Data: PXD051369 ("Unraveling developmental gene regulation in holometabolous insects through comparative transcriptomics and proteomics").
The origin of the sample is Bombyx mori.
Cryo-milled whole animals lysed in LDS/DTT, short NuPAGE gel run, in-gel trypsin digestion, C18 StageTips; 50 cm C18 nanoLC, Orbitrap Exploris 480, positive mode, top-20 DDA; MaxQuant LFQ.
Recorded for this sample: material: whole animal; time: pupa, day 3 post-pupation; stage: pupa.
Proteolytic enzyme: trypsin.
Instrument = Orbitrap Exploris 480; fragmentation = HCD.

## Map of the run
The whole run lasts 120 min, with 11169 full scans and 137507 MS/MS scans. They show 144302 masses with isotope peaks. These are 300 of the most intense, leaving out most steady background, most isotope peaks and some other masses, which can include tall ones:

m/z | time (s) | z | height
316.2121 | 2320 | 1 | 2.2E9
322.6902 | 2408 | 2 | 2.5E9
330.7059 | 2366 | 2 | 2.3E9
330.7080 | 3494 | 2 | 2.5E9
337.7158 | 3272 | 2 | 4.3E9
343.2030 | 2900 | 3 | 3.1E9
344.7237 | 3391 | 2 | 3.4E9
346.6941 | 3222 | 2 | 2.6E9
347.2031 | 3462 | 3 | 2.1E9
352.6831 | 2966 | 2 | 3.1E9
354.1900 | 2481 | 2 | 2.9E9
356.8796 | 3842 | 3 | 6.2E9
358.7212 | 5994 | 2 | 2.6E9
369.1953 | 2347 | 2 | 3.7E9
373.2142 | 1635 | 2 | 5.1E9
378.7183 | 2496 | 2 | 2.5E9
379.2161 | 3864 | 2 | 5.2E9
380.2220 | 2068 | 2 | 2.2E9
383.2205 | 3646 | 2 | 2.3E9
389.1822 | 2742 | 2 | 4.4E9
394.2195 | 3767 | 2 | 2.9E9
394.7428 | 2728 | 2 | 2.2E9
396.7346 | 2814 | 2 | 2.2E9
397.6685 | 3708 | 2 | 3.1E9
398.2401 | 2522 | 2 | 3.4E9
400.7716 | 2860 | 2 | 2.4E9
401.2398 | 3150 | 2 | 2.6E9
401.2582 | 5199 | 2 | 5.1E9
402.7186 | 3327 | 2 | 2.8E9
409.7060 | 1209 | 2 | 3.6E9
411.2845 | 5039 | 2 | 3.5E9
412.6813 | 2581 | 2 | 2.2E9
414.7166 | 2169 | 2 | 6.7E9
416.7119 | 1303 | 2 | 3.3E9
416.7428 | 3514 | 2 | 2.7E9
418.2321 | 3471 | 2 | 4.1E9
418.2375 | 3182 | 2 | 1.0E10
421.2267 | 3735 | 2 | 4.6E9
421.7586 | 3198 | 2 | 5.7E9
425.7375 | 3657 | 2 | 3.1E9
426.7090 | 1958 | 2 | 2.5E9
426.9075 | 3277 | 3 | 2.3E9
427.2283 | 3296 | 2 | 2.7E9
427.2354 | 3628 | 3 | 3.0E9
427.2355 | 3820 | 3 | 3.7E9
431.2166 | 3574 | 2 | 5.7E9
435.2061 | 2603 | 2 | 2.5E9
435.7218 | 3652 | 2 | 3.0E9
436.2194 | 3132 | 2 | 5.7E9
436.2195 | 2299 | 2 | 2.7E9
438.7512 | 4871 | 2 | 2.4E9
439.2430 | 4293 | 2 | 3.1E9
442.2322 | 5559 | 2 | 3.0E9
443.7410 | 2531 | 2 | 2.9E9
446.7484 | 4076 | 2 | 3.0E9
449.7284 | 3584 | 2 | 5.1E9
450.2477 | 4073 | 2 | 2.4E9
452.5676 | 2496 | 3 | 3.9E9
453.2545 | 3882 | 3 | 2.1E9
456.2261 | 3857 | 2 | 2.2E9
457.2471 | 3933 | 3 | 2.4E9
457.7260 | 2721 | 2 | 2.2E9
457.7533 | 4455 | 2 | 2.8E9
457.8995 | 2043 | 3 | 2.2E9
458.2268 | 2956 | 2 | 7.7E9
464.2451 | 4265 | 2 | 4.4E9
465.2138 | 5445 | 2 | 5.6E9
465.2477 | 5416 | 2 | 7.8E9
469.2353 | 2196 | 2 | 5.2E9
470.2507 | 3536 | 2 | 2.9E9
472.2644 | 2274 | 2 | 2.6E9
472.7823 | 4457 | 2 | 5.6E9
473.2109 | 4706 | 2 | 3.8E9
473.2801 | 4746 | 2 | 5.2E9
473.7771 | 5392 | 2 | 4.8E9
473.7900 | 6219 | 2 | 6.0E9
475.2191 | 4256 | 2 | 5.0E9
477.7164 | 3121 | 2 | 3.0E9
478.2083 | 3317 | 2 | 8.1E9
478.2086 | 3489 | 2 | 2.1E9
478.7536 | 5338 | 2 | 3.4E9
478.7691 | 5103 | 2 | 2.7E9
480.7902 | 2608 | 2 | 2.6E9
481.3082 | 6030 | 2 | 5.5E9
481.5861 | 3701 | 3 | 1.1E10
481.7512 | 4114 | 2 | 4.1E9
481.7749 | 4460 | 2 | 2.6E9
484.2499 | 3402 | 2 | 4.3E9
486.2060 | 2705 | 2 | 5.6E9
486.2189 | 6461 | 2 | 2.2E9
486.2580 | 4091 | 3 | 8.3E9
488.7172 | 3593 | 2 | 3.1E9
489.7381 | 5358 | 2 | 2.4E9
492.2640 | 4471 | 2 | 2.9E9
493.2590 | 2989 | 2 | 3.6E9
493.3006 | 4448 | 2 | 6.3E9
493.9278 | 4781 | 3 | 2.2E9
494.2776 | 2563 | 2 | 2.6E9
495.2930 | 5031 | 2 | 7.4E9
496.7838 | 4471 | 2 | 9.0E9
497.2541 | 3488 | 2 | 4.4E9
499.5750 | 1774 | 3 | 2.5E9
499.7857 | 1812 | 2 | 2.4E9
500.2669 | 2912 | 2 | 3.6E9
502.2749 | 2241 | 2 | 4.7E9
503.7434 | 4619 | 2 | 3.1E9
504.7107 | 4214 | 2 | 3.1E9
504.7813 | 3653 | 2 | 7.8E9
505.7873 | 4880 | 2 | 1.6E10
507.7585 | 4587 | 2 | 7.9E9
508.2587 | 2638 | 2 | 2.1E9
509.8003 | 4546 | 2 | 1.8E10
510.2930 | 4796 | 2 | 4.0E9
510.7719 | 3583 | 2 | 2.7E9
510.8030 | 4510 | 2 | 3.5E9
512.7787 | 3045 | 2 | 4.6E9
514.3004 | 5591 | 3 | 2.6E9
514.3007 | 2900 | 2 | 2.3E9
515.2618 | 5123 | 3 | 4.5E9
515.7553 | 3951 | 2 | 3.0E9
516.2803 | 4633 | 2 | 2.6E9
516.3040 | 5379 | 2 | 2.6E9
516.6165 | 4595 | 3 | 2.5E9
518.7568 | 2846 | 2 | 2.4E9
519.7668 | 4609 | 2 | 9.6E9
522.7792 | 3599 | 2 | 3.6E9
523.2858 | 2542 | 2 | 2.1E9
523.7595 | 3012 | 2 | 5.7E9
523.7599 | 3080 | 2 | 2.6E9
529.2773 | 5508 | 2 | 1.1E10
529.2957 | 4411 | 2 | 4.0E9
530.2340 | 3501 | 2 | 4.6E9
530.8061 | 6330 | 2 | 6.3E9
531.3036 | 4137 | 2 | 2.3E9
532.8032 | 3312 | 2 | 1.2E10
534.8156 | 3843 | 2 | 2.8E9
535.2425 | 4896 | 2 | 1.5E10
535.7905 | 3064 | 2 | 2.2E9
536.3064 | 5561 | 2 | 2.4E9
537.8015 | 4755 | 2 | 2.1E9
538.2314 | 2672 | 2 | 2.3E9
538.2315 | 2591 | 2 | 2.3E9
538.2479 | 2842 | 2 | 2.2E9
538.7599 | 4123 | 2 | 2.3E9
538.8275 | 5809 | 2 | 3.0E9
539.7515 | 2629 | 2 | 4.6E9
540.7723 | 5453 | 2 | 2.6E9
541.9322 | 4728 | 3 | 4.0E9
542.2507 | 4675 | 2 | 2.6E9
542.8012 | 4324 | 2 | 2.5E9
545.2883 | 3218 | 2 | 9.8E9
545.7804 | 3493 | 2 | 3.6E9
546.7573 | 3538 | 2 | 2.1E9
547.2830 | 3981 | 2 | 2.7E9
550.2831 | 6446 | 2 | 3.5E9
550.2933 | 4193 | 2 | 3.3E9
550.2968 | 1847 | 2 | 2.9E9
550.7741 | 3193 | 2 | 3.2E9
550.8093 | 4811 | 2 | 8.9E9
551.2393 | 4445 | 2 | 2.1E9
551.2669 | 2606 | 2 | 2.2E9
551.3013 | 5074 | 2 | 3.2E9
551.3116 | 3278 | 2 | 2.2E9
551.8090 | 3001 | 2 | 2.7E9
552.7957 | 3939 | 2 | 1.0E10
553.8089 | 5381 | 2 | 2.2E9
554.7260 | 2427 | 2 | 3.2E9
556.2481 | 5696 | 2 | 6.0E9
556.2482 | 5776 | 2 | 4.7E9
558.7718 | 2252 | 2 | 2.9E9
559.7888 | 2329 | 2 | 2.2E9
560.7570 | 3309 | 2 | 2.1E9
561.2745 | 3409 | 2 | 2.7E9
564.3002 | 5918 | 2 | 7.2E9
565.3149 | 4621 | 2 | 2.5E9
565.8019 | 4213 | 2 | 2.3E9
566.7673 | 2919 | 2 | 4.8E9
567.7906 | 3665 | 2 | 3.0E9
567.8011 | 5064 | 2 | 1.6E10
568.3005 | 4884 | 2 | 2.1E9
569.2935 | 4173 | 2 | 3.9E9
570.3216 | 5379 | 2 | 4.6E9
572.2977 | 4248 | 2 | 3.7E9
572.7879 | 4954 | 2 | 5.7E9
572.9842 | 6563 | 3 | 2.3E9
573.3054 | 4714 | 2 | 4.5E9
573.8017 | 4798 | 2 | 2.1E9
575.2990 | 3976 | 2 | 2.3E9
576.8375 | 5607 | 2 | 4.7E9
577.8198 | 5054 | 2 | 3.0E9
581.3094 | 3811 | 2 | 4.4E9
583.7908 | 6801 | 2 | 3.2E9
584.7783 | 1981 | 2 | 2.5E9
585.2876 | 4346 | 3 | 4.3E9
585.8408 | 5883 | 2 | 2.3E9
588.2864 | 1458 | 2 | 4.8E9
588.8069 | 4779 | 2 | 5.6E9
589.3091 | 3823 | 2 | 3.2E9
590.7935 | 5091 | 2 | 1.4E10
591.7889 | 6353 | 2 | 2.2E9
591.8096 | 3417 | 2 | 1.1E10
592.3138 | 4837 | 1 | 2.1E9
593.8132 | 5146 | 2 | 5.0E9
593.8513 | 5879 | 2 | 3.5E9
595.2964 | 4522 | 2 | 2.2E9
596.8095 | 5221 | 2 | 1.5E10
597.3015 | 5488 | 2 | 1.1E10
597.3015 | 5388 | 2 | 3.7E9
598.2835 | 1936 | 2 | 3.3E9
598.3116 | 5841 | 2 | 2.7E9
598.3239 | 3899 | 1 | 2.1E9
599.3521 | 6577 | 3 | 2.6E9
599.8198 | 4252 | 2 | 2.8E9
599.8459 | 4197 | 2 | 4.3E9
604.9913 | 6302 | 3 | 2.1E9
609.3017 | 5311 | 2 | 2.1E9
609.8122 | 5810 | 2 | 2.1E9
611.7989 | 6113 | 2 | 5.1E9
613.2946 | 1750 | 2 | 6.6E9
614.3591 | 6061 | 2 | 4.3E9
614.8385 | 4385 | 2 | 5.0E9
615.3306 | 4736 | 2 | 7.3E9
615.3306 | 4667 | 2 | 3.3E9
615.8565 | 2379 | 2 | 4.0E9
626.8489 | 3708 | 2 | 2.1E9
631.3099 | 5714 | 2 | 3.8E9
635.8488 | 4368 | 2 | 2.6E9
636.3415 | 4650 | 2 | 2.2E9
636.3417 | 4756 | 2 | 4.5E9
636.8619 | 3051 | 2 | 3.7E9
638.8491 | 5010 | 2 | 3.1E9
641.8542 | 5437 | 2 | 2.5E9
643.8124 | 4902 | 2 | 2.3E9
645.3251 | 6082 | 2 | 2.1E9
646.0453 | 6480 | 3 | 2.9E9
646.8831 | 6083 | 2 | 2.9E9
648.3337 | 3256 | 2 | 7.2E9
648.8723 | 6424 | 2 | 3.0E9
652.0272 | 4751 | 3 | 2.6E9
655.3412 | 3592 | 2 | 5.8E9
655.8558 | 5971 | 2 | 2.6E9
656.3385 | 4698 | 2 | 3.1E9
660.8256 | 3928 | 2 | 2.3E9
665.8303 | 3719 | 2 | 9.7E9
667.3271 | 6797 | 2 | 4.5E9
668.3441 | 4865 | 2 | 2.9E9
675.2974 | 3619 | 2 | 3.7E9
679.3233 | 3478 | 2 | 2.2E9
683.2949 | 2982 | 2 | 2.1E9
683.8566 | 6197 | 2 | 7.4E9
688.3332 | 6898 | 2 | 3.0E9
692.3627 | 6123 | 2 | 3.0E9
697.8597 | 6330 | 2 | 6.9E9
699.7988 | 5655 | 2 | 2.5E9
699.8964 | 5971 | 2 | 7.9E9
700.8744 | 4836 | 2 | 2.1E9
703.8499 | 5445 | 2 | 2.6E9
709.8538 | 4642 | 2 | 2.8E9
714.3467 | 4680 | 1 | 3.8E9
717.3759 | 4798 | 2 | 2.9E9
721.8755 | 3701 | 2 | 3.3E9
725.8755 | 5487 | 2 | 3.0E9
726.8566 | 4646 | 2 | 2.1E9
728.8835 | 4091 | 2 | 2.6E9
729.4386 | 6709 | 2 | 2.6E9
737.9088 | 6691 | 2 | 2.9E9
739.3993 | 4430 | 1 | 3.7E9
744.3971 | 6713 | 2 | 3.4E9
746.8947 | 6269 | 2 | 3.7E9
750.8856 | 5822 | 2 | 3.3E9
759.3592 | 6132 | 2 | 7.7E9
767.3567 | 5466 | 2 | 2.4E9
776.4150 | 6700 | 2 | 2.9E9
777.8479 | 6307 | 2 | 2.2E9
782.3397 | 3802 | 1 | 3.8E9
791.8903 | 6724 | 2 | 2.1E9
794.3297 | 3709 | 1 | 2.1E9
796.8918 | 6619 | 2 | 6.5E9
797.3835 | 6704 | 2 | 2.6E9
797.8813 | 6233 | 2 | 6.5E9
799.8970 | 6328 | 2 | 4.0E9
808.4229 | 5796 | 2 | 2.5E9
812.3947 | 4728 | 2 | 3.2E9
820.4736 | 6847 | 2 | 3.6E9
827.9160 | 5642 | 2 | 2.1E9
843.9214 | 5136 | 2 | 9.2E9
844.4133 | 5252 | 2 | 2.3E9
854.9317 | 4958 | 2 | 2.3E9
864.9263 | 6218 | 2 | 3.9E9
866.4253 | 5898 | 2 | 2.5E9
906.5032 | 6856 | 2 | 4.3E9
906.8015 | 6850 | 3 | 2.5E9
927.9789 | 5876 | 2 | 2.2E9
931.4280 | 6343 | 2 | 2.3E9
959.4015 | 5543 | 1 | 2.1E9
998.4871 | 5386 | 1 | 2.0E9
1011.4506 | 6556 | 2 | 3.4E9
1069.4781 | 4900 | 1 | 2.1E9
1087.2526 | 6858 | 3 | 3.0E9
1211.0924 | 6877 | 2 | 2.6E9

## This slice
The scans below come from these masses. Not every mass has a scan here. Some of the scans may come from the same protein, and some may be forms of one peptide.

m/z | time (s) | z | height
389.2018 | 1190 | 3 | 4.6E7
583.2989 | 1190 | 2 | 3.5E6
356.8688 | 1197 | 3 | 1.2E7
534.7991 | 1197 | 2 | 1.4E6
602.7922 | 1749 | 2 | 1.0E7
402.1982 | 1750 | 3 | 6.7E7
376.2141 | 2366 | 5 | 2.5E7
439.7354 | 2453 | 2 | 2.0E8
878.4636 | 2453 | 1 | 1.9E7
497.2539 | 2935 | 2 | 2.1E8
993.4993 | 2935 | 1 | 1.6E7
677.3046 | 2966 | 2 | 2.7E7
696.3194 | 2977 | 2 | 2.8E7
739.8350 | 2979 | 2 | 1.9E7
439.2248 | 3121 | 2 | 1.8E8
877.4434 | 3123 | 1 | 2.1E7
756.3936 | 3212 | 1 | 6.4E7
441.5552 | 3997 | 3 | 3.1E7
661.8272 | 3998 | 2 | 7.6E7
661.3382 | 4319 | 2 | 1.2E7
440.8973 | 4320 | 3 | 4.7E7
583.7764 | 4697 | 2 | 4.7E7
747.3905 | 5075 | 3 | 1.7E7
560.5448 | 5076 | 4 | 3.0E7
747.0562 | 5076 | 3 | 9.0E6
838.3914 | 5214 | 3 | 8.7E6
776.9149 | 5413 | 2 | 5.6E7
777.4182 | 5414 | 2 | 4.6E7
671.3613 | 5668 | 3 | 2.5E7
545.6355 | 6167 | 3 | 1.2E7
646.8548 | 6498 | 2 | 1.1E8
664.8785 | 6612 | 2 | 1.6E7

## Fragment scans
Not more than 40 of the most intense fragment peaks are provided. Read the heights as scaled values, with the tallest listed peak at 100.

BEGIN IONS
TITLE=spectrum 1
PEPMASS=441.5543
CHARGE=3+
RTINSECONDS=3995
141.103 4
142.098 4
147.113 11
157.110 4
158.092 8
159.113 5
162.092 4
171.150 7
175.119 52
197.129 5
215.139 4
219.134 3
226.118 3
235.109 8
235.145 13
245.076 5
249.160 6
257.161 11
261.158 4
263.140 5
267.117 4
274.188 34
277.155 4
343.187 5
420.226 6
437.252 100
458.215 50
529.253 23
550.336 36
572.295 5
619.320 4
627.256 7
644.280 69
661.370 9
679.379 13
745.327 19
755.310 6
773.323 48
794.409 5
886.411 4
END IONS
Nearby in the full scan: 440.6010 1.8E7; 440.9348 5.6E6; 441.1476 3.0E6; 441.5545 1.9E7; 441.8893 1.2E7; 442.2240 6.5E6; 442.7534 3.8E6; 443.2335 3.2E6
First choice: RWDADELYVR (confidence 99%)
Annotated peaks: y1-H2O at 157.110, y1-NH3 at 158.092, y1 at 175.119, int. YV-CO at 235.145, int. DE at 245.076, int. LY-CO at 249.160, y2-NH3 at 257.161, int. YV at 263.140, y2 at 274.188, int. LY at 277.155, b2 at 343.187, y3-NH3 at 420.226, y3 at 437.252, b3 at 458.215, b4 at 529.253, y4 at 550.336, b5-NH3 at 627.256, b5 at 644.280, y5-H2O at 661.370, y5 at 679.379, a6 at 745.327, b6-H2O at 755.310, b6 at 773.323, y6 at 794.409, b7 at 886.411

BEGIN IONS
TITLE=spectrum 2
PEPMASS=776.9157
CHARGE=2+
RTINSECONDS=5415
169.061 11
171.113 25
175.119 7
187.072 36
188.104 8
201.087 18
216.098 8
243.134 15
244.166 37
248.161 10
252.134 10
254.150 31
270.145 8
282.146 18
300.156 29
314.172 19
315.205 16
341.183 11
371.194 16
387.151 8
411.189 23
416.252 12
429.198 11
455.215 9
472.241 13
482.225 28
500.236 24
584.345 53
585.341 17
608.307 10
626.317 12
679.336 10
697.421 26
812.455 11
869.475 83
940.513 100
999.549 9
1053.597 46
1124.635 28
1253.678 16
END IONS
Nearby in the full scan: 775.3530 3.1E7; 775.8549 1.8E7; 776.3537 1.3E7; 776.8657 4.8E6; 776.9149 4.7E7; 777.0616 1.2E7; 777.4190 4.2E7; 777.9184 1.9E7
First choice: EGIEALAGDLPATAPK (confidence 99%)
Annotated peaks: b2-H2O at 169.061, int. GI at 171.113, b2 at 187.072, int. EA at 201.087, int. IE at 243.134, y2 at 244.166, int. PAT-H2O at 252.134, int. PAT at 270.145, b3-H2O at 282.146, b3 at 300.156, int. IEA at 314.172, y3 at 315.205, int. PATA at 341.183, int. GIEA at 371.194, b4-H2O at 411.189, y4 at 416.252, b4 at 429.198, a5 at 472.241, b5-H2O at 482.225, b5 at 500.236, y6 at 584.345, y7 at 697.421, y8 at 812.455, y9 at 869.475, y10 at 940.513, y11 at 1053.597, y12 at 1124.635, y13 at 1253.678

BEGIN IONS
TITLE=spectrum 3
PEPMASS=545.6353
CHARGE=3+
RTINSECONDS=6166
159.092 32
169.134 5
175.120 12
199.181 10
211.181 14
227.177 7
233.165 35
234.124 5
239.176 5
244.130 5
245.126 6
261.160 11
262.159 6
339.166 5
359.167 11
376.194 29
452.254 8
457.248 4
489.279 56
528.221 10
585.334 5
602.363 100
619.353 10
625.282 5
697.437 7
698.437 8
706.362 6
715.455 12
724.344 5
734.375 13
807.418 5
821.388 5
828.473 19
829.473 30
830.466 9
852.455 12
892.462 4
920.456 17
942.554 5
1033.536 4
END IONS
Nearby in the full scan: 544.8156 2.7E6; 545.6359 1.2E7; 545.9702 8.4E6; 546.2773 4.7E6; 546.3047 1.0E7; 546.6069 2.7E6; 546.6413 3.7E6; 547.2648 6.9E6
First choice: VDKYLDWILLNSR (confidence 99%)
Annotated peaks: imm. W at 159.092, y1 at 175.120, int. IL-CO at 199.181, int. IL at 227.177, int. DK at 244.130, y2-NH3 at 245.126, y3-NH3 at 359.167, y3 at 376.194, y4 at 489.279, y5-NH3 at 585.334, y5 at 602.363, b5 at 619.353, y6-H2O at 697.437, y6 at 715.455, b6 at 734.375, a7 at 892.462, b7 at 920.456, b8 at 1033.536

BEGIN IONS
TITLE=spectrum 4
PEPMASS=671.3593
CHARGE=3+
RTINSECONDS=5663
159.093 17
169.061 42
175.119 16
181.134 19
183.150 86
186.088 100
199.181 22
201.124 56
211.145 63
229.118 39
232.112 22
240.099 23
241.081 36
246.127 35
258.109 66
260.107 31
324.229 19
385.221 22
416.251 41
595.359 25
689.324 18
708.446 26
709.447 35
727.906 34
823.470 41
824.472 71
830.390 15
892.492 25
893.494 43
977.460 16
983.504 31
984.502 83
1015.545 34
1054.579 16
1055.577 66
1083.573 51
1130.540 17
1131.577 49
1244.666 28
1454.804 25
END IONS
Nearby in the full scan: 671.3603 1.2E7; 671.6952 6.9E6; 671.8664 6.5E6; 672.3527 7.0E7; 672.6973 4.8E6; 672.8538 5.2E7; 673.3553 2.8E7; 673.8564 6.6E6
First choice: GQVC(cam)LPIISAENWKPATK (confidence 90%)
Annotated peaks: imm. W at 159.093, b2-NH3 at 169.061, b2 at 186.088, int. LPI at 324.229, y4 at 416.251, y13²⁺ at 727.906, y10 at 1131.577, y11 at 1244.666, y13 at 1454.804

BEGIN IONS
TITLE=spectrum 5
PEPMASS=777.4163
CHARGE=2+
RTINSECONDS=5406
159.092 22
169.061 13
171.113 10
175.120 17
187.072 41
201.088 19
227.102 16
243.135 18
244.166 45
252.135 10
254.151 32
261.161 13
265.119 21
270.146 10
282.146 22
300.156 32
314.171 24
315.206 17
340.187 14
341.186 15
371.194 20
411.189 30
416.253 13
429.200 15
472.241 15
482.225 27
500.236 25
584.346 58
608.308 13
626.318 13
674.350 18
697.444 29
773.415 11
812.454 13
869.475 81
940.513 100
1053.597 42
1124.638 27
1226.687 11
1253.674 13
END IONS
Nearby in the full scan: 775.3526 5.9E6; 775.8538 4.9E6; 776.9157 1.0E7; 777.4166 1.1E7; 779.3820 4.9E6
First choice: EGIEALAGDLPATAPK as its M+1 isotope (confidence 99%)
Annotated peaks: b2-H2O at 169.061, int. GI at 171.113, b2 at 187.072, int. EA at 201.088, int. IE at 243.135, y2 at 244.166, int. PAT-H2O at 252.135, int. PAT at 270.146, b3-H2O at 282.146, b3 at 300.156, int. IEA at 314.171, y3 at 315.206, int. PATA at 341.186, int. GIEA at 371.194, b4-H2O at 411.189, y4 at 416.253, b4 at 429.200, a5 at 472.241, b5-H2O at 482.225, b5 at 500.236, y6 at 584.346, y8 at 812.454, y9 at 869.475, y10 at 940.513, y11 at 1053.597, y12 at 1124.638, y13 at 1253.674

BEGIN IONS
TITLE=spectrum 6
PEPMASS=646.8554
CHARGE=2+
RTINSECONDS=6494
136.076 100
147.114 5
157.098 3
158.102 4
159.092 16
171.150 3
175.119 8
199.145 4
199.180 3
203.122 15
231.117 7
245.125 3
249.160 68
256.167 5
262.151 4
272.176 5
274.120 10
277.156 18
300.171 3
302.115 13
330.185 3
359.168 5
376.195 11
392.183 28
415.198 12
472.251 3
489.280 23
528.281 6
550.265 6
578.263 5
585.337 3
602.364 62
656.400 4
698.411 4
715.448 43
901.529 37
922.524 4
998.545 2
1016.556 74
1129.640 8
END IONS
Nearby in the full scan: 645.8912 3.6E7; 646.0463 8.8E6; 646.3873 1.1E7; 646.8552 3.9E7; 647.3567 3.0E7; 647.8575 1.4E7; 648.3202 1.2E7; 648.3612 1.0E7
Compared with scan 3, the neutral mass is about 342.19 Da lighter. The peaks in common include scan 3's y1, y3, y4, y5 and y6. Shifted by that mass: that scan's b6 to 392.183 (b3 here), b7 to 578.263 (b4 here).
First choice: YLDWILLNSR (confidence 99%)
Annotated peaks: imm. Y at 136.076, imm. W at 159.092, y1 at 175.119, y2-NH3 at 245.125, a2 at 249.160, y2 at 262.151, int. WI-CO at 272.176, int. DW-CO at 274.120, b2 at 277.156, int. WI at 300.171, int. DW at 302.115, y3-NH3 at 359.168, y3 at 376.195, b3 at 392.183, int. LDW at 415.198, y4-NH3 at 472.251, y4 at 489.280, int. LDWI at 528.281, a4 at 550.265, b4 at 578.263, y5-NH3 at 585.337, y5 at 602.364, y6 at 715.448, y7 at 901.529, y8-H2O at 998.545, y8 at 1016.556, y9 at 1129.640

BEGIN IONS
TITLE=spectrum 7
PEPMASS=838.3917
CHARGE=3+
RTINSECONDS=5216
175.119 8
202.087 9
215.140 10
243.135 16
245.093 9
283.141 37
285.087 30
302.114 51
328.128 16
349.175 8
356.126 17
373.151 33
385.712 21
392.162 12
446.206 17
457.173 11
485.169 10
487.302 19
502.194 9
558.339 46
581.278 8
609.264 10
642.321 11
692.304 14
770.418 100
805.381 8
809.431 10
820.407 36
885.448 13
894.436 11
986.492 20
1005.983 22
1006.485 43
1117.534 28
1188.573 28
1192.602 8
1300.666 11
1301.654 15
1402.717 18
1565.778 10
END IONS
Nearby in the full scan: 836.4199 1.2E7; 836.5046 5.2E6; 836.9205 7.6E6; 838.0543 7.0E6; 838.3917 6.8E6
First choice: WDAEPGQYYTLAMTDPDAPSRK as its M+1 isotope (confidence 99%)
Annotated peaks: int. TL at 215.140, int. PGQ at 283.141, b2 at 302.114, b3 at 373.151, y7²⁺ at 385.712, int. PGQY at 446.206, y4 at 487.302, b4 at 502.194, y5 at 558.339, y12-H2O²⁺ at 642.321, y7 at 770.418, y8 at 885.448, y9 at 986.492, y18²⁺ at 1005.983, y18²⁺ 13C at 1006.485, y10 at 1117.534, y11 at 1188.573, y12 at 1301.654, y13 at 1402.717, y14 at 1565.778

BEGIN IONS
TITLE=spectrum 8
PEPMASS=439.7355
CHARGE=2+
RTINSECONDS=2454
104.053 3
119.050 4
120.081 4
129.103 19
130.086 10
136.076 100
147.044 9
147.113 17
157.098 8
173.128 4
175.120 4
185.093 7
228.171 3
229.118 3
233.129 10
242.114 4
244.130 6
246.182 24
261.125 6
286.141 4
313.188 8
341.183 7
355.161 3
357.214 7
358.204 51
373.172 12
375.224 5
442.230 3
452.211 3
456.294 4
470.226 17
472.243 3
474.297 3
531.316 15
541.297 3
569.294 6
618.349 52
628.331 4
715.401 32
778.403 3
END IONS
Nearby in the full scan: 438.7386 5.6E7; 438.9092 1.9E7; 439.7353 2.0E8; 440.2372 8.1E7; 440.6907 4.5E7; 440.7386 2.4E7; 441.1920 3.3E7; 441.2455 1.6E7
First choice: YPSGVEVK (confidence 99%)
Annotated peaks: y1-H2O at 129.103, y1-NH3 at 130.086, imm. Y at 136.076, y1 at 147.113, int. GV at 157.098, int. PS at 185.093, y2-H2O at 228.171, int. VE at 229.118, a2 at 233.129, int. PSG at 242.114, int. SGV at 244.130, y2 at 246.182, b2 at 261.125, int. GVE at 286.141, int. PSGV at 341.183, y3-H2O at 357.214, y7²⁺ at 358.204, int. SGVE at 373.172, y3 at 375.224, int. PSGVE at 470.226, y4 at 474.297, y5 at 531.316, int. PSGVEV at 569.294, y6 at 618.349, y7 at 715.401

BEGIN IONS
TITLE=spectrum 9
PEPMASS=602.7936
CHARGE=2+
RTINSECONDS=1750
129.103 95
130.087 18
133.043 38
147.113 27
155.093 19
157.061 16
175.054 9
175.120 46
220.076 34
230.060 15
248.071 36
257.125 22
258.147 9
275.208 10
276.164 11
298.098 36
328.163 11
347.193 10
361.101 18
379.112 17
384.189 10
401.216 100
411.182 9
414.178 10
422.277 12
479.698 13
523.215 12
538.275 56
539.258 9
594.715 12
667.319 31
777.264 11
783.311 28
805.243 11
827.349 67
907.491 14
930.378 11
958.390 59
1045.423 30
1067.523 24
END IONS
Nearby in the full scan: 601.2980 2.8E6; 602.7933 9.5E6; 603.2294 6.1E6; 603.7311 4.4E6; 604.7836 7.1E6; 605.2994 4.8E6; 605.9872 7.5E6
First choice: HC(cam)IQEDFKK (confidence 99%)
Annotated peaks: y1-H2O at 129.103, y1-NH3 at 130.087, imm. C(cam) at 133.043, y1 at 147.113, y2 at 275.208, b2 at 298.098, b3 at 411.182, y3 at 422.277, b6 at 783.311, y7 at 907.491, b7 at 930.378, y8 at 1067.523

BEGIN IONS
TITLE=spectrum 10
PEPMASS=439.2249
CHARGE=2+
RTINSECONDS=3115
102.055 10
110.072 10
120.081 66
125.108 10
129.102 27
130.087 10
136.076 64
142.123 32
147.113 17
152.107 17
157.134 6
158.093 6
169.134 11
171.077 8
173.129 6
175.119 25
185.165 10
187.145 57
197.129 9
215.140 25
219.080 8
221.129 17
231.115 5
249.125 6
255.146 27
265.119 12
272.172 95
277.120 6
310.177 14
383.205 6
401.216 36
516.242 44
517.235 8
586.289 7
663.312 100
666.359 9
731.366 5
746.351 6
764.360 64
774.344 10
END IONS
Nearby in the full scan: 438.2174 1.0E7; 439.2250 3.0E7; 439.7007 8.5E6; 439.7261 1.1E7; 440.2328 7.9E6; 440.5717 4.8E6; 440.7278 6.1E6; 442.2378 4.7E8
First choice: LTFDEPR (confidence 99%)
Annotated peaks: imm. E at 102.055, imm. F at 120.081, y1-NH3 at 158.093, y1 at 175.119, a2 at 187.145, b2-H2O at 197.129, b2 at 215.140, int. TF-CO at 221.129, int. TF-H2O at 231.115, int. TF at 249.125, y2-NH3 at 255.146, y2 at 272.172, y3-H2O at 383.205, y3 at 401.216, y4 at 516.242, y5 at 663.312, y6-H2O at 746.351, y6 at 764.360

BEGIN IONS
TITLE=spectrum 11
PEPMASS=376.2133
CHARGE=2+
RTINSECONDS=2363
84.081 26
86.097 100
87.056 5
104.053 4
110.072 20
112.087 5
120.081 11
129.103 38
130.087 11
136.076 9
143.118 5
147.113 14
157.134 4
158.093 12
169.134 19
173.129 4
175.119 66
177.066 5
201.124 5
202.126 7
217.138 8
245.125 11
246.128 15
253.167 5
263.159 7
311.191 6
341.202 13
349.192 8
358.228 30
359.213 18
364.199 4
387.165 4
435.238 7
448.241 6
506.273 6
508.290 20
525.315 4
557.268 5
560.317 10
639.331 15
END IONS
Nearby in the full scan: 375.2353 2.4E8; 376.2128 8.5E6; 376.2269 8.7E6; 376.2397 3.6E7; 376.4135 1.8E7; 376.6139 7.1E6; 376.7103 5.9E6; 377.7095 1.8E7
First choice: unassigned

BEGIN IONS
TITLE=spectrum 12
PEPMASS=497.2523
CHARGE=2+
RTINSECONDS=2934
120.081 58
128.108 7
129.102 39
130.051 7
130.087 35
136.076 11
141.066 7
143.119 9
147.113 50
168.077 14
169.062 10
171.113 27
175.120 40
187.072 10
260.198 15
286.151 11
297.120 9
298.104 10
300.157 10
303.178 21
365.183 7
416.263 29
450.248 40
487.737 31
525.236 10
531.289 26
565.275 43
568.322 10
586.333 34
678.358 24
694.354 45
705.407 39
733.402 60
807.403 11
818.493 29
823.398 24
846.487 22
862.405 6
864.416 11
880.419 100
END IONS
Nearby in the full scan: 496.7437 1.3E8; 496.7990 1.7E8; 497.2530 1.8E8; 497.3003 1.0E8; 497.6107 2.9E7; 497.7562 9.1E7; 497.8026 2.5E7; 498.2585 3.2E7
First choice: LGEYDLQR (confidence 99%)
Annotated peaks: imm. Y at 136.076, a2 at 143.119, b2 at 171.113, y1 at 175.120, y2-NH3 at 286.151, b3 at 300.157, y2 at 303.178, y3 at 416.263, y4 at 531.289, y5 at 694.354, y6 at 823.398, y7-H2O at 862.405, y7 at 880.419

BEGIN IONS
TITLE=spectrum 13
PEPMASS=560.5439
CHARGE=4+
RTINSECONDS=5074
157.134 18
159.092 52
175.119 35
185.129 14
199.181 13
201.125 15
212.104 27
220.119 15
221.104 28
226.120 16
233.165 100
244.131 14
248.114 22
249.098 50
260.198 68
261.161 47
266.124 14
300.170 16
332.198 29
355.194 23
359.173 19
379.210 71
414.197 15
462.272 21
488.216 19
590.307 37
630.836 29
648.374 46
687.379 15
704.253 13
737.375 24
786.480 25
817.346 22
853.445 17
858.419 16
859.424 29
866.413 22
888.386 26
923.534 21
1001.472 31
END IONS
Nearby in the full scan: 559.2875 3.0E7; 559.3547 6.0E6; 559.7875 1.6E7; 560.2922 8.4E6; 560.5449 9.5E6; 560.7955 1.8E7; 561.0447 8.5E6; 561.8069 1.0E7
First choice: IQHPNFELSSYHNDIAILK (confidence 90%)
Annotated peaks: y2 at 260.198, int. PNF at 359.173, b3 at 379.210, int. NDIA at 414.197, y8²⁺ at 462.272, int. PNFE at 488.216, b5 at 590.307, y11²⁺ at 630.836, y12²⁺ at 687.379, b6 at 737.375, y7 at 786.480, b7 at 866.413, y8 at 923.534

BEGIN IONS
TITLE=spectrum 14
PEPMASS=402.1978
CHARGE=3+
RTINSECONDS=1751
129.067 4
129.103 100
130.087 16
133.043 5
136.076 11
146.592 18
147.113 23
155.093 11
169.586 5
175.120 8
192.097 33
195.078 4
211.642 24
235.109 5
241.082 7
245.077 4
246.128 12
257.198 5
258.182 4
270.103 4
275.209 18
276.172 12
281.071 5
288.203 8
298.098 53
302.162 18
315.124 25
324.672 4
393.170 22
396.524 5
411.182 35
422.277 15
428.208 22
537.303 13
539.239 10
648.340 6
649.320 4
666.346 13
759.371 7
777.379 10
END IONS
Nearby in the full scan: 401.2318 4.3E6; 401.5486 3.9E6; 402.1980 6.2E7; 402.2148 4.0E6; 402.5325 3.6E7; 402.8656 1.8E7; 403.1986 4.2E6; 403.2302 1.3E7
Same neutral mass as scan 9, at another charge and at about the same time. Shared peaks include that scan's b2, b3, y1, y2 and y3.
First choice: HC(cam)IQEDFKK (confidence 99%)
Annotated peaks: y1-H2O at 129.103, y1-NH3 at 130.087, imm. C(cam) at 133.043, y1 at 147.113, y3²⁺ at 211.642, int. ED at 245.077, y2-H2O at 257.198, y2-NH3 at 258.182, a2 at 270.103, y2 at 275.209, int. FK at 276.172, b2 at 298.098, y5-H2O²⁺ at 324.672, b3-H2O at 393.170, prec-NH3³⁺ at 396.524, b3 at 411.182, y3 at 422.277, y4 at 537.303, b4 at 539.239, y5-H2O at 648.340, y5-NH3 at 649.320, y5 at 666.346, y6-NH3 at 777.379

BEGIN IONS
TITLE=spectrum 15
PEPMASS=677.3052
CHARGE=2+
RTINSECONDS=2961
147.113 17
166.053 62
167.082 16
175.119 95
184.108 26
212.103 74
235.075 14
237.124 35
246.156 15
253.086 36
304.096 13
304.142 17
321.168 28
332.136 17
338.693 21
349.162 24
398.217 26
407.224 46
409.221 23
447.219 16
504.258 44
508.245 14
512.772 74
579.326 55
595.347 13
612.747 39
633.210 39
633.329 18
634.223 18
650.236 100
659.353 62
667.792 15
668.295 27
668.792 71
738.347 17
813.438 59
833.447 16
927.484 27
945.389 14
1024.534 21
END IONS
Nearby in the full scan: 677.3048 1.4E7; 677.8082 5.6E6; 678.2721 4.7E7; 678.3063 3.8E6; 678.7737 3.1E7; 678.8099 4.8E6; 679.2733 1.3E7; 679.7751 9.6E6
First choice: C(pyrocam)GEPNHPGLYAR (confidence 70%)
Annotated peaks: y1 at 175.119, int. PN-CO at 184.108, int. PN at 212.103, y2 at 246.156, y6²⁺ at 338.693, int. PNH at 349.162, y7²⁺ at 407.224, y3 at 409.221, y9-NH3²⁺ at 504.258, y9²⁺ at 512.772, y5 at 579.326, y6-NH3 at 659.353, prec-H2O²⁺ at 668.295, prec-NH3²⁺ at 668.792, y7 at 813.438, y8 at 927.484, b9 at 945.389, y9 at 1024.534

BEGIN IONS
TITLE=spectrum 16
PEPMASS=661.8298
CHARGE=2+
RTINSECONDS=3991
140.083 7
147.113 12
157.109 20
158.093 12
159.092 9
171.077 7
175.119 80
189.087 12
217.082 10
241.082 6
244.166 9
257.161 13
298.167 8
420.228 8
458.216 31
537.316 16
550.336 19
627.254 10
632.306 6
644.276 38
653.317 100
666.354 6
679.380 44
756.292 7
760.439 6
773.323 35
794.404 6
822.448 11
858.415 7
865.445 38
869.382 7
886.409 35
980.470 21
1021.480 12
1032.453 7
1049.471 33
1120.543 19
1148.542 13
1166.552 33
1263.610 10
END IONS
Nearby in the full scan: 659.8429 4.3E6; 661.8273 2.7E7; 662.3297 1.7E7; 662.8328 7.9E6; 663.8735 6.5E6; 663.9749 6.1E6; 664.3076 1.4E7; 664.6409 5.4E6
Same neutral mass as scan 1, in a different charge state and at about the same time. Recurring here: scan 1's b3, b5, b6, b7, y1, y4, y5 and y6.
First choice: RWDADELYVR (confidence 99%)
Annotated peaks: y1-H2O at 157.109, y1-NH3 at 158.093, imm. W at 159.092, y1 at 175.119, y2-NH3 at 257.161, y3-NH3 at 420.228, b3 at 458.216, y4 at 550.336, b5-NH3 at 627.254, b5 at 644.276, prec-NH3²⁺ at 653.317, y5 at 679.380, b6-NH3 at 756.292, b6 at 773.323, y6 at 794.404, a7 at 858.415, y7 at 865.445, b7-NH3 at 869.382, b7 at 886.409, y8 at 980.470, a8 at 1021.480, b8-NH3 at 1032.453, b8 at 1049.471, a9 at 1120.543, b9 at 1148.542, y9 at 1166.552

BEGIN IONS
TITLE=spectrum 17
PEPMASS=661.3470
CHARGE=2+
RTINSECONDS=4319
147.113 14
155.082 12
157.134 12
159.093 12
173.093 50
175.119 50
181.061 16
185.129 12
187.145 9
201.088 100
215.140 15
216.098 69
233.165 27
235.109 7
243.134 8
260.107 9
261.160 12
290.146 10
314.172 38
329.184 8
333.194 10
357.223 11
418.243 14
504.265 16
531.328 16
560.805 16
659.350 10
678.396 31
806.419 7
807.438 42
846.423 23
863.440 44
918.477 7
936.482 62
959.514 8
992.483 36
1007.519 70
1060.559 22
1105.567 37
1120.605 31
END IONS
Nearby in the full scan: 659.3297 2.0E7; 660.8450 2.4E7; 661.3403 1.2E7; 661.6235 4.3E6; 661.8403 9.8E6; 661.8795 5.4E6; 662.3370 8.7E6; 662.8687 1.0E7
First choice: AELAEEFLKDR as its M+1 isotope (confidence 99%)
Annotated peaks: int. LA-CO at 157.134, a2 at 173.093, y1 at 175.119, int. LA at 185.129, b2 at 201.088, int. EL-CO at 215.140, int. FL-CO at 233.165, int. EL at 243.134, int. FL at 261.160, y2 at 290.146, b3 at 314.172, y3 at 418.243, y8²⁺ at 504.265, y4 at 531.328, y9²⁺ at 560.805, y5 at 678.396, y6 at 807.438, y7-H2O at 918.477, y7 at 936.482, y8 at 1007.519, y9 at 1120.605

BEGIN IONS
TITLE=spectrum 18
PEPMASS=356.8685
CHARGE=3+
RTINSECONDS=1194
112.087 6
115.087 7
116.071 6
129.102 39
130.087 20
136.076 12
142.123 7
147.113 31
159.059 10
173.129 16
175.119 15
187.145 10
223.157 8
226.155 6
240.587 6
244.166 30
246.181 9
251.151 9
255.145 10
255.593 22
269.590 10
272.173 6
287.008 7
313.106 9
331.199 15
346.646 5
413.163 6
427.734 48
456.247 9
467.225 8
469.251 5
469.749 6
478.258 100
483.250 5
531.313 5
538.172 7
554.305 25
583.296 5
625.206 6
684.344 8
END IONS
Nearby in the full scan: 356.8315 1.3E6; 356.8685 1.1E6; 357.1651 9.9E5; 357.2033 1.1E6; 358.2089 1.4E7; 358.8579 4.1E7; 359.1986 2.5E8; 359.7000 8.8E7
First choice: ITGSRPANPR (confidence 99%)
Annotated peaks: imm. R-NH3 at 112.087, y1 at 175.119, a2 at 187.145, a3 at 244.166, y2-NH3 at 255.145, y2 at 272.173, y8²⁺ at 427.734, y9-H2O²⁺ at 469.251, y9-NH3²⁺ at 469.749, y9²⁺ at 478.258, y5 at 554.305

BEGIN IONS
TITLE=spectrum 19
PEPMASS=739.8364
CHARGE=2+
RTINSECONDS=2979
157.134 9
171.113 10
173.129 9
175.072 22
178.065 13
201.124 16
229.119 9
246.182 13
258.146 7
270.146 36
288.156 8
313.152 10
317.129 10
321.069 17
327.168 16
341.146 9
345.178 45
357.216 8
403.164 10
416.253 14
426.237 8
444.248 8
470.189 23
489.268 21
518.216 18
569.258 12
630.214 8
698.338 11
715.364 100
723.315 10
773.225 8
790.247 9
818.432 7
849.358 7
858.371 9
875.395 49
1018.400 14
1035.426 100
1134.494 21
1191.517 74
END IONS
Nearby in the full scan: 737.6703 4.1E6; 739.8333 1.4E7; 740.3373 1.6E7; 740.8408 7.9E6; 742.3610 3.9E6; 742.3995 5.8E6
First choice: SSIGVC(cam)C(cam)PENEVK (confidence 99%)
Annotated peaks: int. IG at 171.113, int. SI-CO at 173.129, b2 at 175.072, int. SI at 201.124, int. EV at 229.119, y2 at 246.182, int. SIG at 258.146, b3-H2O at 270.146, b3 at 288.156, int. GVC(cam) at 317.129, int. C(cam)C(cam) at 321.069, b4-H2O at 327.168, int. PEN at 341.146, b4 at 345.178, y3-H2O at 357.216, a5 at 416.253, b5-H2O at 426.237, b5 at 444.248, int. PENE at 470.189, y4 at 489.268, y8²⁺ at 518.216, int. PENEV at 569.258, y6-NH3 at 698.338, y6 at 715.364, y7-NH3 at 858.371, y7 at 875.395, y8-NH3 at 1018.400, y8 at 1035.426, y9 at 1134.494, y10 at 1191.517

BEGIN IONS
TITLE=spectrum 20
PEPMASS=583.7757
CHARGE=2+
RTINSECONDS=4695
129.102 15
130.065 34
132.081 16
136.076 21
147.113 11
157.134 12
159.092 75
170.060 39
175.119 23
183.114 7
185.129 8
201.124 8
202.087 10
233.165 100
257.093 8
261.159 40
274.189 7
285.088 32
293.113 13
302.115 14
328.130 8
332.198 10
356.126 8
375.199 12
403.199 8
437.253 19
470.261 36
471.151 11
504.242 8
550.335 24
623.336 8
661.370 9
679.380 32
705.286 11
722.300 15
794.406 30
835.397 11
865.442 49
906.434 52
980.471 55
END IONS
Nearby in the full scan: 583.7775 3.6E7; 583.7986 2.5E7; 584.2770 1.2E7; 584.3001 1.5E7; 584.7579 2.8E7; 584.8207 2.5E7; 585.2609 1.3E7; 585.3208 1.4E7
Against scan 1, this peptide measures about 156.10 Da lighter. Shared peaks include that scan's y1, y2, y3, y4, y5 and y6. Shifted by that mass: that scan's b3 to 302.115 (b2 here).
First choice: WDADELYVR (confidence 99%)
Annotated peaks: imm. Y at 136.076, imm. W at 159.092, y1 at 175.119, y2 at 274.189, b2 at 302.115, y3 at 437.253, y4 at 550.335, y5-H2O at 661.370, y5 at 679.380, y6 at 794.406, y7 at 865.442, y8 at 980.471

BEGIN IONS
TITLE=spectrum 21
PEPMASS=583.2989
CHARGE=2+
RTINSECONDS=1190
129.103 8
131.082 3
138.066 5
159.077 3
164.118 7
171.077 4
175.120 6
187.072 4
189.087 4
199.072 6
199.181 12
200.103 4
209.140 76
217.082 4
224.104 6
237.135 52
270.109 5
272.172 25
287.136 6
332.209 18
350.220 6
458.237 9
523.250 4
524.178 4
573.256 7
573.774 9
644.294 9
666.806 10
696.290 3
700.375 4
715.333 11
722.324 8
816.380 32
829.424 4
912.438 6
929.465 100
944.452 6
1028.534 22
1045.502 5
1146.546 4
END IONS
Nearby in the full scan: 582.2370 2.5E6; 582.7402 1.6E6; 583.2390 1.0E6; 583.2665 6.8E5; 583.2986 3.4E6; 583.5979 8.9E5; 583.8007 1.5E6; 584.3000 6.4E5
First choice: HVLTAAHC(cam)TR (confidence 99%)
Annotated peaks: y1 at 175.120, a2 at 209.140, b2 at 237.135, b3-H2O at 332.209, b3 at 350.220, y4 at 573.256, y5 at 644.294, y6 at 715.333, y7 at 816.380, y8-NH3 at 912.438, y8 at 929.465, y9 at 1028.534
Likely co-fragmented peptide: ESAQGETTDENKGEPR (3+, m/z 583.26): b2 at 217.082, y2 at 272.172, y4 at 458.237, y6 at 700.375, y7 at 829.424, y8 at 944.452, y10 at 1146.546

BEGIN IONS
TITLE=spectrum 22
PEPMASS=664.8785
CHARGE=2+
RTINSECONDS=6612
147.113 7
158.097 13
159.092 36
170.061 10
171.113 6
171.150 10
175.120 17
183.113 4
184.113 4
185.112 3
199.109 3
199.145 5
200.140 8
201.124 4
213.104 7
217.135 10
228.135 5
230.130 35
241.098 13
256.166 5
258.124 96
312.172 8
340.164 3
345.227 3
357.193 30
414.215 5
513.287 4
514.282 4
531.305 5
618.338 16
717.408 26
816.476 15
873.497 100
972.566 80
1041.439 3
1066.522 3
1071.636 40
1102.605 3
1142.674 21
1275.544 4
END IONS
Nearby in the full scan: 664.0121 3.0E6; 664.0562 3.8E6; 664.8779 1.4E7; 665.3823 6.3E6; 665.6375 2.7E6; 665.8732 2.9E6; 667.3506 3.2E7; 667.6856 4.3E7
First choice: WAVVGVVSWGLR (confidence 99%)
Annotated peaks: imm. W at 159.092, int. AV at 171.113, int. VV-CO at 171.150, y1 at 175.120, int. VV at 199.145, a2 at 230.130, int. VVG at 256.166, b2 at 258.124, y3 at 345.227, b3 at 357.193, b5 at 513.287, y4-NH3 at 514.282, y4 at 531.305, y5 at 618.338, y6 at 717.408, y7 at 816.476, y8 at 873.497, y9 at 972.566, y10 at 1071.636, y11 at 1142.674

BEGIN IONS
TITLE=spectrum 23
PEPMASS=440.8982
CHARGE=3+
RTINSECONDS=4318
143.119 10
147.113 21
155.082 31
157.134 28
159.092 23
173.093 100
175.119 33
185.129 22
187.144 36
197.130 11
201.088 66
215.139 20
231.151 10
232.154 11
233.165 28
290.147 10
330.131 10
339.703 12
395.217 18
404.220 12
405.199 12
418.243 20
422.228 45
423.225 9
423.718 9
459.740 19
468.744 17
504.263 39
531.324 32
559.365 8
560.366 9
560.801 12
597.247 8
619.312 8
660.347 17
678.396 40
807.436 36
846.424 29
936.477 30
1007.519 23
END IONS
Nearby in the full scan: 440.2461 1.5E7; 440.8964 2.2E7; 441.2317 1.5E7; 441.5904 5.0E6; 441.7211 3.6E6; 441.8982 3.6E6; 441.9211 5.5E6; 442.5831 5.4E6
First choice: AELAEEFLKDR (confidence 99%)
Annotated peaks: int. LA-CO at 157.134, a2 at 173.093, y1 at 175.119, int. LA at 185.129, b2 at 201.088, y2 at 290.147, int. AEE at 330.131, y5²⁺ at 339.703, y6-H2O²⁺ at 395.217, y6²⁺ at 404.220, y3 at 418.243, y7-H2O²⁺ at 459.740, y7²⁺ at 468.744, y8²⁺ at 504.263, y4 at 531.324, y9²⁺ at 560.801, y5 at 678.396, y6 at 807.436, y7 at 936.477, y8 at 1007.519

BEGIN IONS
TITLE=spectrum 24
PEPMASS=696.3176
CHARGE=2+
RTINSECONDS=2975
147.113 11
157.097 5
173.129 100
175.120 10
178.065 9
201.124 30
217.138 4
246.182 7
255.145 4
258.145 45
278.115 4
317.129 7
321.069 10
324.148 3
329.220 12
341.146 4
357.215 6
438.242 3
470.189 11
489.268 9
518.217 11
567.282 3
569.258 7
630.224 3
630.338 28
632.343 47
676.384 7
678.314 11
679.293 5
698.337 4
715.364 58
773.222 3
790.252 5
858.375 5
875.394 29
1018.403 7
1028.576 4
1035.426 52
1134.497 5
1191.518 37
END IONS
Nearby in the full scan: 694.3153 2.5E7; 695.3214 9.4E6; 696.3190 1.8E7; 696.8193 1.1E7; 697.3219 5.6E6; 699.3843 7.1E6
Compared with scan 19, this peptide measures about 87.04 Da lighter. Recurring here: that scan's y2, y4, y6, y7, y8, y8²⁺, y9 and y10. Moved by the same mass: scan 19's b3 to 201.124 (b2 here), b4 to 258.145 (b3 here), b5 to 357.215 (b4 here).
First choice: SIGVC(cam)C(cam)PENEVK (confidence 99%)
Annotated peaks: y1 at 147.113, int. GV at 157.097, a2 at 173.129, b2 at 201.124, y2 at 246.182, b3 at 258.145, int. GVC(cam) at 317.129, int. C(cam)C(cam) at 321.069, a4 at 329.220, int. PEN at 341.146, b4 at 357.215, int. PENE at 470.189, y4 at 489.268, y8²⁺ at 518.217, int. PENEV at 569.258, y6-NH3 at 698.337, y6 at 715.364, y7-NH3 at 858.375, y7 at 875.394, y8-NH3 at 1018.403, y8 at 1035.426, y9 at 1134.497, y10 at 1191.518

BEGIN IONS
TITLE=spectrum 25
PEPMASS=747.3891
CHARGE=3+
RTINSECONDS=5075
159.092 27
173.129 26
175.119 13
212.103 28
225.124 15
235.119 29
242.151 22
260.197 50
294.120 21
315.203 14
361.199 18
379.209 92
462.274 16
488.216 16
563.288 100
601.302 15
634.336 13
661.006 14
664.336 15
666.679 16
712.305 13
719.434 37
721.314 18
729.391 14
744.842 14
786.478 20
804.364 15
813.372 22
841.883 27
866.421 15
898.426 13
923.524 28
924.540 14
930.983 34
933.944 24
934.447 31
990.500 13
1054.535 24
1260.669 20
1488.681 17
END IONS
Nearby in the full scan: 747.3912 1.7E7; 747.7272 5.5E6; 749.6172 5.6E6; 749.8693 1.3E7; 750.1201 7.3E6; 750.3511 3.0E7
First choice: IQHPNFELSSYHNDIAILK as its M+1 isotope (confidence 99%)
Annotated peaks: int. PN at 212.103, b2-NH3 at 225.124, int. HP at 235.119, b2 at 242.151, y2 at 260.197, b3-H2O at 361.199, b3 at 379.209, y8²⁺ at 462.274, int. PNFE at 488.216, int. PNFEL at 601.302, y17³⁺ at 666.679, y7 at 786.478, b14²⁺ at 841.883, b7 at 866.421, b15²⁺ at 898.426, y8 at 923.524, y16²⁺ at 930.983, b16²⁺ at 933.944, b16²⁺ 13C at 934.447, b17²⁺ at 990.500, y18-H2O²⁺ at 1054.535, y11 at 1260.669

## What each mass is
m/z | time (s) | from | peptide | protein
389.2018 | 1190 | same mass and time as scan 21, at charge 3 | HVLTAAHC(cam)TR | Phenoloxidase-activating factor 2 (Q1HPZ8)
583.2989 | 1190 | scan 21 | HVLTAAHC(cam)TR | Phenoloxidase-activating factor 2 (Q1HPZ8)
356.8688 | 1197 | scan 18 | ITGSRPANPR | Phenoloxidase-activating factor 2 (Q1HPZ8)
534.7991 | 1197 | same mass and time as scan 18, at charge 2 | ITGSRPANPR | Phenoloxidase-activating factor 2 (Q1HPZ8)
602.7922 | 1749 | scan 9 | HC(cam)IQEDFKK | Phenoloxidase-activating factor 2 (Q1HPZ8)
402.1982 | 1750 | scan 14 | HC(cam)IQEDFKK | Phenoloxidase-activating factor 2 (Q1HPZ8)
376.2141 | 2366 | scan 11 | unassigned | -
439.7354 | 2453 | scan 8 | YPSGVEVK | Phosphatidylethanolamine-binding protein (A0A8R2GD81)
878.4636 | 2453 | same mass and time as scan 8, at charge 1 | YPSGVEVK | Phosphatidylethanolamine-binding protein (A0A8R2GD81)
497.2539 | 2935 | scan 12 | LGEYDLQR | Phenoloxidase-activating factor 2 (Q1HPZ8)
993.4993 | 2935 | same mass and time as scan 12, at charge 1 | LGEYDLQR | Phenoloxidase-activating factor 2 (Q1HPZ8)
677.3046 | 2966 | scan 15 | C(pyrocam)GEPNHPGLYAR (uncertain) | Phenoloxidase-activating factor 2 (Q1HPZ8), if the peptide is right
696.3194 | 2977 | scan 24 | SIGVC(cam)C(cam)PENEVK | Phenoloxidase-activating factor 2 (Q1HPZ8)
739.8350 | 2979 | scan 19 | SSIGVC(cam)C(cam)PENEVK | Phenoloxidase-activating factor 2 (Q1HPZ8)
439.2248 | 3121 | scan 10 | LTFDEPR | Phosphatidylethanolamine-binding protein (A0A8R2GD81)
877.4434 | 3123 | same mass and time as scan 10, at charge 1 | LTFDEPR | Phosphatidylethanolamine-binding protein (A0A8R2GD81)
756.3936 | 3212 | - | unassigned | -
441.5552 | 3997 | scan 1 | RWDADELYVR | Phenoloxidase-activating factor 2 (Q1HPZ8)
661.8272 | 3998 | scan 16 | RWDADELYVR | Phenoloxidase-activating factor 2 (Q1HPZ8)
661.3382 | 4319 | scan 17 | AELAEEFLKDR as its M+1 isotope | Ubiquitin-conjugating enzyme E2-18 kDa (Q2Q469)
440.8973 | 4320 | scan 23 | AELAEEFLKDR | Ubiquitin-conjugating enzyme E2-18 kDa (Q2Q469)
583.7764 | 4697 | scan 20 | WDADELYVR | Phenoloxidase-activating factor 2 (Q1HPZ8)
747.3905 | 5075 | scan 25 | IQHPNFELSSYHNDIAILK as its M+1 isotope | Phenoloxidase-activating factor 2 (Q1HPZ8)
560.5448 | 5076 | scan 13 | IQHPNFELSSYHNDIAILK | Phenoloxidase-activating factor 2 (Q1HPZ8)
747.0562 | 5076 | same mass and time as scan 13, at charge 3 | IQHPNFELSSYHNDIAILK | Phenoloxidase-activating factor 2 (Q1HPZ8)
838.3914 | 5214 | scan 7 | WDAEPGQYYTLAMTDPDAPSRK as its M+1 isotope | Phosphatidylethanolamine-binding protein (A0A8R2GD81)
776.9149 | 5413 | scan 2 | EGIEALAGDLPATAPK | Phenoloxidase-activating factor 2 (Q1HPZ8)
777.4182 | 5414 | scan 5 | EGIEALAGDLPATAPK as its M+1 isotope | Phenoloxidase-activating factor 2 (Q1HPZ8)
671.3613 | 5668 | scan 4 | GQVC(cam)LPIISAENWKPATK | Ubiquitin-conjugating enzyme E2-18 kDa (Q2Q469)
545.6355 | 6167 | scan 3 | VDKYLDWILLNSR | Phenoloxidase-activating factor 2 (Q1HPZ8)
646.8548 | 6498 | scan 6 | YLDWILLNSR | Phenoloxidase-activating factor 2 (Q1HPZ8)
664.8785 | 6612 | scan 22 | WAVVGVVSWGLR | Phenoloxidase-activating factor 2 (Q1HPZ8)

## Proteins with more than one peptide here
- Scans 1, 2, 3, 5, 6, 9, 12, 13, 14, 16, 18, 19, 20, 21, 22, 24 and 25: 13 peptides of Phenoloxidase-activating factor 2 (732952, Q1HPZ8). These scans cover residues 77-85, 100-128, 156-165, 191-218, 233-251, 352-363 and 376-388 of its 389 residues. Scan 15 may belong here too.
- Scans 4, 17 and 23: 2 peptides of Ubiquitin-conjugating enzyme E2-18 kDa (692788, Q2Q469). These scans cover residues 83-100 and 123-133 of its 154 residues.
- Scans 7, 8 and 10: 3 peptides of Phosphatidylethanolamine-binding protein (100101169, A0A8R2GD81). These scans cover residues 56-63, 81-102 and 156-162 of its 211 residues.